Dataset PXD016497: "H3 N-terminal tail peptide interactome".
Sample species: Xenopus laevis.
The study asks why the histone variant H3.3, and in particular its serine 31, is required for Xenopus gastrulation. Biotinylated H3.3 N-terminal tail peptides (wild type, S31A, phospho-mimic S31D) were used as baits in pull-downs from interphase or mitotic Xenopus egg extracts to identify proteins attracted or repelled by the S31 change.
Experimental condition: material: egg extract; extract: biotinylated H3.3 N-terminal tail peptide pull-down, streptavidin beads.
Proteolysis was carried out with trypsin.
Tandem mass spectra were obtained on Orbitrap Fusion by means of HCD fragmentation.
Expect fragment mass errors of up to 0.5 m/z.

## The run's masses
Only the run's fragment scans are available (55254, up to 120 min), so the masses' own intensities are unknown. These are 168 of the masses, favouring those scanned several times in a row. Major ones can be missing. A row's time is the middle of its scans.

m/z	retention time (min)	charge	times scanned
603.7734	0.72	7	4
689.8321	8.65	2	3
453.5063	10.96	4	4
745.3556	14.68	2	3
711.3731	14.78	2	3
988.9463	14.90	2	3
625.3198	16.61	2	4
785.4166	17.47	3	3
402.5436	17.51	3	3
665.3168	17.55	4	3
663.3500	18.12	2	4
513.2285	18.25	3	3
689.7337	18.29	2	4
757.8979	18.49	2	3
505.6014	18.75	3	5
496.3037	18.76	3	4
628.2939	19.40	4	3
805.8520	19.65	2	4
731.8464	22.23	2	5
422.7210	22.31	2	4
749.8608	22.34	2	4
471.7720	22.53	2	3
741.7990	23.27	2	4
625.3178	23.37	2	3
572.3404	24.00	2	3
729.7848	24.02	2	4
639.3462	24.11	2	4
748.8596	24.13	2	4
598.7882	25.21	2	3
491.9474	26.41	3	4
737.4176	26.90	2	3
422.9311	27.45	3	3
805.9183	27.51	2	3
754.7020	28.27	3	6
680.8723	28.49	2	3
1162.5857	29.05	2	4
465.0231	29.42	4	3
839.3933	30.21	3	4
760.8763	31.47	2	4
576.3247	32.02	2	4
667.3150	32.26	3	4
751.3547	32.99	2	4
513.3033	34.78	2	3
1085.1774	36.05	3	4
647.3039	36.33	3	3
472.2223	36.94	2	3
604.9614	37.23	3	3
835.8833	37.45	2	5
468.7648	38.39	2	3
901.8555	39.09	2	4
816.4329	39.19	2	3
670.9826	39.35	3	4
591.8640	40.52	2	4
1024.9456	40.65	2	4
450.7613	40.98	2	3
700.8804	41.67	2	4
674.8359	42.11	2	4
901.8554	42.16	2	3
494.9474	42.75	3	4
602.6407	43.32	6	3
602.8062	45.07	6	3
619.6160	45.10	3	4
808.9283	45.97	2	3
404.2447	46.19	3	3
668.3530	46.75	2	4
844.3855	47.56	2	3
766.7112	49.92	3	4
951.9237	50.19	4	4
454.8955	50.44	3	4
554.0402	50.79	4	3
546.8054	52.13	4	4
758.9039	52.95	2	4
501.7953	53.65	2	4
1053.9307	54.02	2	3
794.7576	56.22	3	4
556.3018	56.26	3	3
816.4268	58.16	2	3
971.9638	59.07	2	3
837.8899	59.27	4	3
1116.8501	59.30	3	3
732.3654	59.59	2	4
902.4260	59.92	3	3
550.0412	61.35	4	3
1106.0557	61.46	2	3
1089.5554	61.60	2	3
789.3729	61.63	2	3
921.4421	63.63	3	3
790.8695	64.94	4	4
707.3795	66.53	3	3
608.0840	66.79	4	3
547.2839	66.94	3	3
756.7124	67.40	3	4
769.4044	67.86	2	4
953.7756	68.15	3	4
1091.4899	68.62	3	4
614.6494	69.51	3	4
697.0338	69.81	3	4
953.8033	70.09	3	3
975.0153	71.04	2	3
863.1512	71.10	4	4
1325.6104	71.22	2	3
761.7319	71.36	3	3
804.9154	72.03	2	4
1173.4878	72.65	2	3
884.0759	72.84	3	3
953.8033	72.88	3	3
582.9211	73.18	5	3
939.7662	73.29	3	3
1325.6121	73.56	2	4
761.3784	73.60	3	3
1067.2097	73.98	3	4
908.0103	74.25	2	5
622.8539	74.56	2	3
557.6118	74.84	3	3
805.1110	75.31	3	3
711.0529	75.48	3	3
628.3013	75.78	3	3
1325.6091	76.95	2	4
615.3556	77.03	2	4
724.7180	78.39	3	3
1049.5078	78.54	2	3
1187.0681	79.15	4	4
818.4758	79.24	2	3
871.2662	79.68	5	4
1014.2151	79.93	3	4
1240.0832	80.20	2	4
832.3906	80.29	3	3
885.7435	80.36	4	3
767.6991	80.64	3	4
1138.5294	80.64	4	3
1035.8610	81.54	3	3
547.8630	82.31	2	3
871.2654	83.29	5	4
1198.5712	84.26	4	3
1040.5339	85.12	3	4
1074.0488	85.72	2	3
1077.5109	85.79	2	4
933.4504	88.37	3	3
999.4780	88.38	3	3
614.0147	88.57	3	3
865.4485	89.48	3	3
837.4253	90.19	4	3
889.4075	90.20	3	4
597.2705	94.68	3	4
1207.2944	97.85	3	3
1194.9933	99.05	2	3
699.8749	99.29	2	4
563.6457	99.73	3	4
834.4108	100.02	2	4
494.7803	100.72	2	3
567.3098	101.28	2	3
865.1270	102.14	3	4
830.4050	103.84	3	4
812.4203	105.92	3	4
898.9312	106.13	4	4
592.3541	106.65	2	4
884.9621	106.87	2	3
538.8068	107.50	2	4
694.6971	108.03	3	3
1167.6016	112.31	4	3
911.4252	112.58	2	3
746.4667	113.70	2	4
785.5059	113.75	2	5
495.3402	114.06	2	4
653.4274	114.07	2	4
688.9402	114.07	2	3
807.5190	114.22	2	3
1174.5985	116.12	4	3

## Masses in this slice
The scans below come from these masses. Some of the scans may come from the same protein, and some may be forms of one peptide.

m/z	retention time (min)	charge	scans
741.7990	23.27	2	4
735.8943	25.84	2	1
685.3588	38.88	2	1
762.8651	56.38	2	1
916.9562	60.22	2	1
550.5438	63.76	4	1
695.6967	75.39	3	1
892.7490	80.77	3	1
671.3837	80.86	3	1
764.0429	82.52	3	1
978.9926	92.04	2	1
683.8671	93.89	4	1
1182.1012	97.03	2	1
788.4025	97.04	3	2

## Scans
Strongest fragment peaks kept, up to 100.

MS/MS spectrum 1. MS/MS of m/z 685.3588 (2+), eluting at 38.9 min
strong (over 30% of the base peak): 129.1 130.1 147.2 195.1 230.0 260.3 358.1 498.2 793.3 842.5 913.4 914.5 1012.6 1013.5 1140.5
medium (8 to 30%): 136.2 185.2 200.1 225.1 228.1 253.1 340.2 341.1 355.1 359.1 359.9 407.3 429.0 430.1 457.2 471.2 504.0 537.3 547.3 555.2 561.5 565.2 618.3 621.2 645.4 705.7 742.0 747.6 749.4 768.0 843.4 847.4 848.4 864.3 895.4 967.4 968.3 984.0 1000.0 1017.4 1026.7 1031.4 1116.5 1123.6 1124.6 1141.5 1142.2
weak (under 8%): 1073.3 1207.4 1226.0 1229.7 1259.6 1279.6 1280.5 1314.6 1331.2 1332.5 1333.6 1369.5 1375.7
Rank 1: TQQVAGTNYFIK [0.99]
From: Cystatin-B (XB22164552.S, A0A1L8H5M0)
Fragment matches: y1-H2O = 129.1; imm. Y = 136.2; y1 = 147.2; b2 = 230.0; y2 = 260.3; b3-H2O = 340.2; b3-NH3 = 341.1; b3 = 358.1; y3 = 407.3; b4 = 457.2; y7 = 842.5; y7 iso1 = 843.4; y8 = 913.4; y8 iso1 = 914.5; y9 = 1012.6; y9 iso1 = 1013.5; y10-NH3 = 1123.6; y10-NH3 iso1 = 1124.6; y10 = 1140.5; y10 iso1 = 1141.5

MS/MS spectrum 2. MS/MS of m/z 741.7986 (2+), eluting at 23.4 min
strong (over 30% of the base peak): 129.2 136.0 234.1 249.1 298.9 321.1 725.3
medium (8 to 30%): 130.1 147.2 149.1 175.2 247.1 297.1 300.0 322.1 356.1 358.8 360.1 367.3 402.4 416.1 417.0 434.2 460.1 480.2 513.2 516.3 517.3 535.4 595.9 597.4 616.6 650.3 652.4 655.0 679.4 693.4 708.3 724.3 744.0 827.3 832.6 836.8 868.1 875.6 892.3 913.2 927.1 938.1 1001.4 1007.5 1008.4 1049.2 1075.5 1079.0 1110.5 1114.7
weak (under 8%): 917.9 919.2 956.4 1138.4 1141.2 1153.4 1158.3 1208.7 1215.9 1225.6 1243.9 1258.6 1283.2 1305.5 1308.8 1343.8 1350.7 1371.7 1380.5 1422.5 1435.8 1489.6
Rank 1: unknown

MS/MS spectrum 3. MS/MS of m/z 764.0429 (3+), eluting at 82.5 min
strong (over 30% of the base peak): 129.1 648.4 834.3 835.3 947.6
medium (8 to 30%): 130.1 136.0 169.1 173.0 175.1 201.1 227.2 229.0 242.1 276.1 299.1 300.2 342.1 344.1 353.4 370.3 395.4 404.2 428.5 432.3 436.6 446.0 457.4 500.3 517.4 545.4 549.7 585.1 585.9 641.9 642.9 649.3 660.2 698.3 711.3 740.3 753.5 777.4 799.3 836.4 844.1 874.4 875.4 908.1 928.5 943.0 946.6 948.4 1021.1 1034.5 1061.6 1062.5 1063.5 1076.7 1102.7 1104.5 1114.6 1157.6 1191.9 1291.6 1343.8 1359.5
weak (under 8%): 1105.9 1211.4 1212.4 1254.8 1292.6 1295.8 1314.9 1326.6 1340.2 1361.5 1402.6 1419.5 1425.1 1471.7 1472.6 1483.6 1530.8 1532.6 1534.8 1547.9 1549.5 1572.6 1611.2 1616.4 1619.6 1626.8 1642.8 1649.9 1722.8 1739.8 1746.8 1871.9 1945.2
Rank 1: VGIGAFPTEQNNDIGEMLQTR [0.99]
From: Adenylosuccinate synthetase isozyme 2 (adss2, Q7ZY87)
Fragment matches: a2 = 129.1; y1 = 175.1; a3 = 242.1; y2 = 276.1; a5 = 370.3; y3 = 404.2; y4-NH3 = 500.3; y4 = 517.4; b6 = 545.4; y5 = 648.4; y5 iso1 = 649.3; y6 = 777.4; y7 = 834.3; y8 = 947.6; y8 iso1 = 948.4; y9 = 1062.5; b11 = 1114.6; b13-NH3 = 1326.6; b13 = 1343.8; y13-NH3 = 1530.8; y13 = 1547.9; b16 = 1642.8

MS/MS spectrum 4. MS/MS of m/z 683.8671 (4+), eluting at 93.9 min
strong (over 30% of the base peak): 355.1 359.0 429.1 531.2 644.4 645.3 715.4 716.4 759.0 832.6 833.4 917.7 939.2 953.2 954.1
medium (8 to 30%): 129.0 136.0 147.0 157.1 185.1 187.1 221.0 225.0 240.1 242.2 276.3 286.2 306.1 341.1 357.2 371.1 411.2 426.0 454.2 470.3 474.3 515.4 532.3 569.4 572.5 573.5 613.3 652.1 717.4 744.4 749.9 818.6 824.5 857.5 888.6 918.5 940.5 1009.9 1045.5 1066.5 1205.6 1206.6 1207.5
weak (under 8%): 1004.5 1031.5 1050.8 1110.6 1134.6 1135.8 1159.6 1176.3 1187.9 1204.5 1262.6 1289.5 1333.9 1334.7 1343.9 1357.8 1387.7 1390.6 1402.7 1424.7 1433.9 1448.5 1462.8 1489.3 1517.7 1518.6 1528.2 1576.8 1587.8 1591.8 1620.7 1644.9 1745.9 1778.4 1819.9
Rank 1: AGADEEKAETARLSSFIGAIAIGDLVK [0.99]
From: T-complex protein 1 subunit beta (cct2.S, Q8AVB7)
Fragment matches: b2 = 129.0; y1 = 147.0; y3-H2O = 341.1; b5-H2O = 426.0; y4 = 474.3; y5 = 531.2; y5 iso1 = 532.3; y6 = 644.4; y7 = 715.4; y7 iso1 = 716.4; b15-H2O^2 = 749.9; b15^2 = 759.0; b16^2 = 832.6; b18^2 = 917.7; b19^2 = 953.2; b20^2 = 1009.9; b24^2 = 1187.9

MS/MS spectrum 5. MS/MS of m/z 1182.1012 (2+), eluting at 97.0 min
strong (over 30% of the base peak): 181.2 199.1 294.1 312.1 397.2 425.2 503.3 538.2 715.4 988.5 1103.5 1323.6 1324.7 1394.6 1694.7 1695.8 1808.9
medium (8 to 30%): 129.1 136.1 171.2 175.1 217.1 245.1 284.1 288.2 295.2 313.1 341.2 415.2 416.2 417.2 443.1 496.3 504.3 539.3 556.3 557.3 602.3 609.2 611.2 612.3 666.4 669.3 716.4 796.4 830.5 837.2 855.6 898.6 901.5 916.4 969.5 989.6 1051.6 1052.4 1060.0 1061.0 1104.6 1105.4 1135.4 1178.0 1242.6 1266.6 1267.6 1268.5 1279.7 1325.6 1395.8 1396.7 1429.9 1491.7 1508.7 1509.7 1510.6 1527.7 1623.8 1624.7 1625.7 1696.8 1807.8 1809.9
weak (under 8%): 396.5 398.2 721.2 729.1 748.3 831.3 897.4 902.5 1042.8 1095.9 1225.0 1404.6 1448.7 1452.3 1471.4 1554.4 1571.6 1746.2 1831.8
Rank 1: MLPTIIADNAGYDSADLVSQLR [0.99]
From: T-complex protein 1 subunit beta (cct2.S, Q8AVB7)
Fragment matches: imm. Y = 136.1; y1 = 175.1; a2 = 217.1; b2 = 245.1; y2 = 288.2; a4 = 415.2; y3 = 416.2; b4-H2O = 425.2; b4 = 443.1; y4 = 503.3; y4 iso1 = 504.3; b5-H2O = 538.2; b5-H2O iso1 = 539.3; b5 = 556.3; y5 = 602.3; b6 = 669.3; y6 = 715.4; y6 iso1 = 716.4; y7 = 830.5; y7 iso1 = 831.3; y8 = 901.5; y8 iso1 = 902.5; b9 = 969.5; y9 = 988.5; y9 iso1 = 989.6; y20^2 = 1060.0; y10 = 1103.5; y10 iso1 = 1104.6; b12-H2O = 1242.6; y11 = 1266.6; y11 iso1 = 1267.6; y12 = 1323.6; y12 iso1 = 1324.7; y13 = 1394.6; y13 iso1 = 1395.8; y14-NH3 = 1491.7; y14 = 1508.7; y14 iso1 = 1509.7; y15 = 1623.8; y15 iso1 = 1624.7; y16 = 1694.7; y16 iso1 = 1695.8; y17 = 1807.8

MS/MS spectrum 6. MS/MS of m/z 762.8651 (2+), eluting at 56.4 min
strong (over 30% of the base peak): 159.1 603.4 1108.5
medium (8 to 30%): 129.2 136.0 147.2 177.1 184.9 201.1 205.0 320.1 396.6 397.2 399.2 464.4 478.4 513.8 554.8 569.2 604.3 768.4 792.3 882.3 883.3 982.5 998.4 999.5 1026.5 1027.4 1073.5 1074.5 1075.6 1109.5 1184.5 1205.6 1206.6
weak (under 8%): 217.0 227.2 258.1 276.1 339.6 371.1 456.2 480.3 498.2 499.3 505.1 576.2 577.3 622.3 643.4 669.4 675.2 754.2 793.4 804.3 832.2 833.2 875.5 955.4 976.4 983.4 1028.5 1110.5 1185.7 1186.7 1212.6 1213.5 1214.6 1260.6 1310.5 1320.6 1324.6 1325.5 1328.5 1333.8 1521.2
Rank 1: GFDPPESAFTTVEK [0.99]
From: Coatomer subunit beta' (copb2.S, Q7ZTR0)
Fragment matches: y1-H2O = 129.2; y1 = 147.2; a2 = 177.1; b2 = 205.0; y2-H2O = 258.1; y2 = 276.1; b3 = 320.1; b4-H2O = 399.2; y10^2 = 554.8; y5 = 577.3; y11^2 = 603.4; b6 = 643.4; y8 = 882.3; y8 iso1 = 883.3; y10 = 1108.5; y10 iso1 = 1109.5; y11 = 1205.6; y11 iso1 = 1206.6; y12 = 1320.6

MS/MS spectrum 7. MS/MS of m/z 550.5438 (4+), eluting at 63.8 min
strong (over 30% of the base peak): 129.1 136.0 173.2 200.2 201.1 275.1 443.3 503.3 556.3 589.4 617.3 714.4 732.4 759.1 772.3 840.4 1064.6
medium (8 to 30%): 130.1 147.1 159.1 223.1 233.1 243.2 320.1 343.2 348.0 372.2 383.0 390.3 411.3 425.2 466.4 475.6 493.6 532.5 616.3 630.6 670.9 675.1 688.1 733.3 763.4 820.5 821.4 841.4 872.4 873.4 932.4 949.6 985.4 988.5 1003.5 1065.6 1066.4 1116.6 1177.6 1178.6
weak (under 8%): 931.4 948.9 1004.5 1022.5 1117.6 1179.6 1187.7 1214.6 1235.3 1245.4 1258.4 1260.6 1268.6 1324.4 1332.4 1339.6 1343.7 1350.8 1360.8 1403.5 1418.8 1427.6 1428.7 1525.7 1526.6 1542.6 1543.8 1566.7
Rank 1: KLGGSLTDSYLDEGFLLDKK [0.99]
From: T-complex protein 1 subunit beta (cct2.S, Q8AVB7)
Fragment matches: y1-H2O = 129.1; imm. Y = 136.0; y1 = 147.1; y2 = 275.1; y3-H2O = 372.2; y3 = 390.3; b5-H2O = 425.2; b5 = 443.3; y4 = 503.3; b6 = 556.3; y10^2 = 589.4; y5 = 616.3; y11^2 = 670.9; y12^2 = 714.4; y6 = 763.4; y13^2 or b8 = 772.3; y7 = 820.5; y8-H2O = 931.4; y8-NH3 = 932.4; y8 = 949.6; b10 = 1022.5; y9 = 1064.6; y9 iso1 = 1065.6; y10 = 1177.6; y10 iso1 = 1178.6; b14-H2O = 1418.8; y13-NH3 = 1525.7; y13-NH3 iso1 = 1526.6

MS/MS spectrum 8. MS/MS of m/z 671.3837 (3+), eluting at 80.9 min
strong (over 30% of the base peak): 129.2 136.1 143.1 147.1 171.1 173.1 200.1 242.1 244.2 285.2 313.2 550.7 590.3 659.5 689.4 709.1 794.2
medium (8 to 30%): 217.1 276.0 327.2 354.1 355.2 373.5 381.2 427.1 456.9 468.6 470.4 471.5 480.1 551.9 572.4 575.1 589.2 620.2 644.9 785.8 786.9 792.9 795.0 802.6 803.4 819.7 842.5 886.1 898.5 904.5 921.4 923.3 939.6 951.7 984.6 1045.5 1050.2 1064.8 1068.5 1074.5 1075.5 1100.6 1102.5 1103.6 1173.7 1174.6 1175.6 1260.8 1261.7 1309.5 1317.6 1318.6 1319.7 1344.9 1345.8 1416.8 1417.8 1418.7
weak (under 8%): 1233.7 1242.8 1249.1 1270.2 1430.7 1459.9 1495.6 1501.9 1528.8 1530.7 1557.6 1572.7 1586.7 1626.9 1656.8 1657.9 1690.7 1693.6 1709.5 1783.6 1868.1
Rank 1: LGAALGLVGSAYHIVAFQPK [0.99]
From: NADH dehydrogenase [ubiquinone] 1 alpha subcomplex subunit 11 (ndufa11.L, A0A1L8HWK3)
Fragment matches: y1-H2O = 129.2; imm. Y = 136.1; a2 = 143.1; y1 = 147.1; b2 = 171.1; b3 = 242.1; y2 = 244.2; a4 = 285.2; b4 = 313.2; y3-H2O = 354.1; y8^2 = 470.4; y5-H2O = 572.4; y5 = 590.3; y12^2 = 659.5; y6 = 689.4; y13^2 = 709.1; y15^2 = 794.2; y7 = 802.6; y17^2 = 886.1; y8 = 939.6; y9 = 1102.5; y10 = 1173.7; y10 iso1 = 1174.6; y11 = 1260.8; y12 = 1317.6; y13 = 1416.8; y15 = 1586.7

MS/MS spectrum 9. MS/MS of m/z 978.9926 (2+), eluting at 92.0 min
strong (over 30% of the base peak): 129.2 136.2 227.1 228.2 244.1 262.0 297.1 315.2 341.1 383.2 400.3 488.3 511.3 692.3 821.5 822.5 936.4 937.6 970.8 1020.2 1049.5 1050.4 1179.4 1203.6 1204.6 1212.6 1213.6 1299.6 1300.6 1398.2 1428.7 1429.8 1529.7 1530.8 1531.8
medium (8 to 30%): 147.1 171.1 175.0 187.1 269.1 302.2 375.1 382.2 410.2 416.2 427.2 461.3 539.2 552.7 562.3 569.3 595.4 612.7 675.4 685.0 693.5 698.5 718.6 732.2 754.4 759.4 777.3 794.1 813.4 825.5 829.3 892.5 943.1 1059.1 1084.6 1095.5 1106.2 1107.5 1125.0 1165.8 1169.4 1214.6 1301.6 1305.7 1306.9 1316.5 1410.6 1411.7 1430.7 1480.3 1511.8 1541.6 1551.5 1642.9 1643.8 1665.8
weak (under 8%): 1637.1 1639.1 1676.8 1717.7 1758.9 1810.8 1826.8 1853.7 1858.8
Rank 1: LGGSLTESYLDEGFLLDK [0.99]
From: a variant or close relative of T-complex protein 1 subunit beta (cct2.S, Q8AVB7)
Fragment matches: y1-H2O = 129.2; imm. Y = 136.2; y1 = 147.1; b2 = 171.1; y2 = 262.0; b4-H2O = 297.1; b4 = 315.2; y3 = 375.1; a5 = 400.3; b5-H2O = 410.2; y4 = 488.3; b6-H2O = 511.3; y6-NH3 = 675.4; y6 = 692.3; y7 = 821.5; y7 iso1 = 822.5; y8 = 936.4; parent-NH3^2 = 970.8; y9 = 1049.5; y9 iso1 = 1050.4; y10 = 1212.6; y11 = 1299.6; y11 iso1 = 1300.6; y12-H2O = 1410.6; y12-NH3 = 1411.7; y12 = 1428.7; y12 iso1 = 1429.8; y13-H2O = 1511.8; y13 = 1529.7; y13 iso1 = 1530.8; y14 = 1642.9; y14 iso1 = 1643.8; b17 = 1810.8; y17-NH3 = 1826.8

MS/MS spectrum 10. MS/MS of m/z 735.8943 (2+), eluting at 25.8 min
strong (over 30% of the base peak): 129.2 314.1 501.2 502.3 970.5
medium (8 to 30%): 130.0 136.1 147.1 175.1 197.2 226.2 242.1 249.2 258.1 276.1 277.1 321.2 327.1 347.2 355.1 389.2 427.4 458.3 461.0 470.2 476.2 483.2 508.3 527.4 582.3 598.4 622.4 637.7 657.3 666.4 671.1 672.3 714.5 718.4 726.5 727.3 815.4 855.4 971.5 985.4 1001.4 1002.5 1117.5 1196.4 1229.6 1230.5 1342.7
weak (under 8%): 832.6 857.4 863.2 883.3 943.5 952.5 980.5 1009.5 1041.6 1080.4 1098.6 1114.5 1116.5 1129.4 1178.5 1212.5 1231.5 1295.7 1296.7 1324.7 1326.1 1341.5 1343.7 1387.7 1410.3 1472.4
Rank 1: KLLDDASNIPQEK [0.99]
From: Sulfotransferase (sult6b1.5.L, A0A8J1KMX0)
Fragment matches: y1-H2O = 129.2; y1 = 147.1; b2 = 242.1; y2-H2O = 258.1; y2 = 276.1; a3 = 327.1; b3 = 355.1; b4 = 470.2; y4-H2O = 483.2; y4 = 501.2; y4 iso1 = 502.3; b11^2 = 598.4; y7 = 815.4; b8 = 857.4; b9-H2O = 952.5; b9 = 970.5; b9 iso1 = 971.5; y9 = 1001.4; y9 iso1 = 1002.5; y10-H2O = 1098.6; y10 = 1116.5; b11-NH3 = 1178.5; y11-NH3 = 1212.5; y11 = 1229.6; y11 iso1 = 1230.5; y12 = 1342.7; y12 iso1 = 1343.7

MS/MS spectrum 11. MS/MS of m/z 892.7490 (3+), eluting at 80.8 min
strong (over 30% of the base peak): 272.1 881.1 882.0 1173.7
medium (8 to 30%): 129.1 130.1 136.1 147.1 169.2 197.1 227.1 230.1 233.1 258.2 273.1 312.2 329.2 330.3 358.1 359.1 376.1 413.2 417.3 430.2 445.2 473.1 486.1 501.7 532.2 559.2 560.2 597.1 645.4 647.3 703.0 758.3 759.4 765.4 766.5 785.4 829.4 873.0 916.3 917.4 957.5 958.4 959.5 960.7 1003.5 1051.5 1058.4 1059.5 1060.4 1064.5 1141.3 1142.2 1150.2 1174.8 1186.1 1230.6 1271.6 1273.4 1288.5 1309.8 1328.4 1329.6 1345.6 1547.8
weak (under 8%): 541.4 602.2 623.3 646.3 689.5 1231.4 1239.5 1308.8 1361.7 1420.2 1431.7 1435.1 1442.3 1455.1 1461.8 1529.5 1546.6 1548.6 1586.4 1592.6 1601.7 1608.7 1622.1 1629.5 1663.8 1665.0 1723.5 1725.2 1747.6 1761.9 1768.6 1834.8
Rank 1: TQEAEPEMPPYDETTQALIDAAQK [0.99]
From: Glucosidase 2 subunit beta (prkcsh.L, Q6AZH1)
Fragment matches: imm. Y = 136.1; y1 = 147.1; b2 = 230.1; b3 = 359.1; y4 = 417.3; b4 = 430.2; y5 = 532.2; b5 = 559.2; y7 = 758.3; b7 = 785.4; y8 = 829.4; y16^2 = 881.1; b8 = 916.3; b8 iso1 = 917.4; y9 = 957.5; y10 = 1058.4; y12-NH3 = 1271.6; b11 = 1273.4; y23^2 or y12 = 1288.5; b14-NH3 = 1601.7; y15 = 1663.8; y15 iso1 = 1665.0

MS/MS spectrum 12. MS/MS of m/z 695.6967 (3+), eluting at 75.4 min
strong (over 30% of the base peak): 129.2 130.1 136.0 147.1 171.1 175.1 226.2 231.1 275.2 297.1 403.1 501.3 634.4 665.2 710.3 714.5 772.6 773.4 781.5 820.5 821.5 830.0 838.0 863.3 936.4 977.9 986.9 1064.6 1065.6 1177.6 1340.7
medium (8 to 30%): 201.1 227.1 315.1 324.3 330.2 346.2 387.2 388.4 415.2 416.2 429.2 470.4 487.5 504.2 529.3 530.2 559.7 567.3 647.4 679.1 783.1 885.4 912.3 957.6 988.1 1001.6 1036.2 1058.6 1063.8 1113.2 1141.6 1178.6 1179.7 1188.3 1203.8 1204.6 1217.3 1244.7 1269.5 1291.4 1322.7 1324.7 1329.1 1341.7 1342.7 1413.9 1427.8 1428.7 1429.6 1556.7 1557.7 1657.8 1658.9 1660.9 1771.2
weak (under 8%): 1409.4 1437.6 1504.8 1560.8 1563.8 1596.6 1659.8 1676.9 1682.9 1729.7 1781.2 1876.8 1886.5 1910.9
Relative to scan 9, this peptide measures about 128.10 Da heavier. The peaks in common include scan 9's b2, b4 and y1. Shifted by that mass: that scan's y6 to 820.5 (y7 here), y8 to 1064.6 (y9 here), y9 to 1177.6 (y10 here), y10 to 1340.7 (y11 here), y11 to 1427.8 (y12 here).
Rank 1: LGGSLTESYLDEGFLLDKK [0.99]
From: a variant or close relative of T-complex protein 1 subunit beta (cct2.S, Q8AVB7)
Fragment matches: y1-H2O = 129.2; imm. Y = 136.0; y1 = 147.1; b2 = 171.1; y2 = 275.2; b4-H2O = 297.1; b4 = 315.1; a6 = 501.3; b6 = 529.3; b11-H2O^2 = 559.7; y12^2 = 714.5; b15-H2O^2 = 783.1; y7 = 820.5; y7 iso1 = 821.5; y18^2 = 986.9; y9 = 1064.6; y10 = 1177.6; y10 iso1 = 1178.6; b13 or y11-H2O = 1322.7; y11 = 1340.7; y11 iso1 = 1341.7; y12 = 1427.8; y12 iso1 = 1428.7; y13 = 1556.7; y13 iso1 = 1557.7; y14 = 1657.8; a18 = 1910.9

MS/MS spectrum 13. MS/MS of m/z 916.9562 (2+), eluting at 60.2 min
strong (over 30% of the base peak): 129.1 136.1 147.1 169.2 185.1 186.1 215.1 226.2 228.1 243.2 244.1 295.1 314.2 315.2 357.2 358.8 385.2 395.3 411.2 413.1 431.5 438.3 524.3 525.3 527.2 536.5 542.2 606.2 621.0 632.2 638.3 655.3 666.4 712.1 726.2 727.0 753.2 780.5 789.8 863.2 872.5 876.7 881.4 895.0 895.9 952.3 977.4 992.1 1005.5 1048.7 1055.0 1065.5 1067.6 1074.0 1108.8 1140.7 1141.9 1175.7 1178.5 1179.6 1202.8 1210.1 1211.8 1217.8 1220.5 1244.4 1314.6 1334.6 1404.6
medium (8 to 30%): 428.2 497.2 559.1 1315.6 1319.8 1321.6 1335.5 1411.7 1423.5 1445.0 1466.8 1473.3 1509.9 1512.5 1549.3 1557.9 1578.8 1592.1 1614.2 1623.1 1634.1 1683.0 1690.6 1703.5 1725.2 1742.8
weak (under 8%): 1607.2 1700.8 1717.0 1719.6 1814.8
Rank 1: IENANILIANTGMDTDK [0.99]
From: T-complex protein 1 subunit beta (cct2.S, Q8AVB7)
Fragment matches: y1 = 147.1; a2 = 215.1; b2 = 243.2; b3 = 357.2; b4-NH3 = 411.2; b4 = 428.2; b5 = 542.2; b6-NH3 = 638.3; b6 = 655.3; y8 = 881.4; y9 = 952.3; y10 = 1065.5; y11 = 1178.5; y11 iso1 = 1179.6; y16 = 1719.6

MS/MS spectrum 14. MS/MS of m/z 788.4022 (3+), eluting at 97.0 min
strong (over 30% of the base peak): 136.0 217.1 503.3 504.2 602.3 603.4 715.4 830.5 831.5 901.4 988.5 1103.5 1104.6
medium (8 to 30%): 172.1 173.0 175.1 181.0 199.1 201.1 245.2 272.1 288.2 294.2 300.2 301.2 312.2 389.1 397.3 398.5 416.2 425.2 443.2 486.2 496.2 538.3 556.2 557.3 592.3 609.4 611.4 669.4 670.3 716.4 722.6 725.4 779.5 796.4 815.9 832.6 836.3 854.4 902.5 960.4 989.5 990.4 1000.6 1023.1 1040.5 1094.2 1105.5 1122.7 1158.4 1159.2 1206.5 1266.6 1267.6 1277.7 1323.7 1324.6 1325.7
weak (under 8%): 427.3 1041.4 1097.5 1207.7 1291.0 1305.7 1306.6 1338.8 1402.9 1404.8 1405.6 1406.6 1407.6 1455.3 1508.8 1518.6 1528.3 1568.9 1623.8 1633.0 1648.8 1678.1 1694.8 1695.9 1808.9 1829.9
The same neutral mass as scan 5, at another charge and at about the same time. Shared peaks include scan 5's y8, y9, y10, y11, y12, y14, y15 and y16.
Rank 1: MLPTIIADNAGYDSADLVSQLR [0.99]
From: T-complex protein 1 subunit beta (cct2.S, Q8AVB7)
Fragment matches: imm. Y = 136.0; y1 = 175.1; a2 = 217.1; b2 = 245.2; y2 = 288.2; y3 = 416.2; b4-H2O = 425.2; b4 = 443.2; y4-NH3 = 486.2; y4 = 503.3; y4 iso1 = 504.2; b5-H2O = 538.3; b5 = 556.2; y5 = 602.3; y5 iso1 = 603.4; b6 = 669.4; y6 = 715.4; y6 iso1 = 716.4; b16-H2O^2 = 815.9; y7 = 830.5; y7 iso1 = 831.5; y8 = 901.4; y8 iso1 = 902.5; y9 = 988.5; y9 iso1 = 989.5; b10 = 1040.5; b10 iso1 = 1041.4; b11 = 1097.5; y10 = 1103.5; y10 iso1 = 1104.6; y11 = 1266.6; y11 iso1 = 1267.6; y12-H2O = 1305.7; y12-NH3 = 1306.6; y12 = 1323.7; y14 = 1508.8; y15 = 1623.8; b16 = 1648.8; y16 = 1694.8

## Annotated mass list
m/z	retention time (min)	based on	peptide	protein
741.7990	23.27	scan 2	unknown	-
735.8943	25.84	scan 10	KLLDDASNIPQEK	sult6b1.5.L
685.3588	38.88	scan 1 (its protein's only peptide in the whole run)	TQQVAGTNYFIK	Cystatin-B (A0A1L8H5M0) (rests on one peptide)
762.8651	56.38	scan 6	GFDPPESAFTTVEK	copb2.S
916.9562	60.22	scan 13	IENANILIANTGMDTDK	cct2.S
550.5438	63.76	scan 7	KLGGSLTDSYLDEGFLLDKK	cct2.S
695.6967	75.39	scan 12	LGGSLTESYLDEGFLLDKK	a variant or close relative of cct2.S
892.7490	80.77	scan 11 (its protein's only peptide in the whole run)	TQEAEPEMPPYDETTQALIDAAQK	prkcsh.L (rests on one peptide)
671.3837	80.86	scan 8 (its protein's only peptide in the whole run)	LGAALGLVGSAYHIVAFQPK	ndufa11.L (rests on one peptide)
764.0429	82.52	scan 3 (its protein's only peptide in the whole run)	VGIGAFPTEQNNDIGEMLQTR	adss2 (rests on one peptide)
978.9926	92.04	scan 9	LGGSLTESYLDEGFLLDK	a variant or close relative of cct2.S
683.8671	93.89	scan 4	AGADEEKAETARLSSFIGAIAIGDLVK	cct2.S
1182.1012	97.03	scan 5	MLPTIIADNAGYDSADLVSQLR	cct2.S
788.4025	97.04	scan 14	MLPTIIADNAGYDSADLVSQLR	cct2.S

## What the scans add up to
- Scans 4, 5, 7, 9, 12, 13 and 14: 6 peptides of T-complex protein 1 subunit beta (cct2.S, Q8AVB7) or of its close relatives.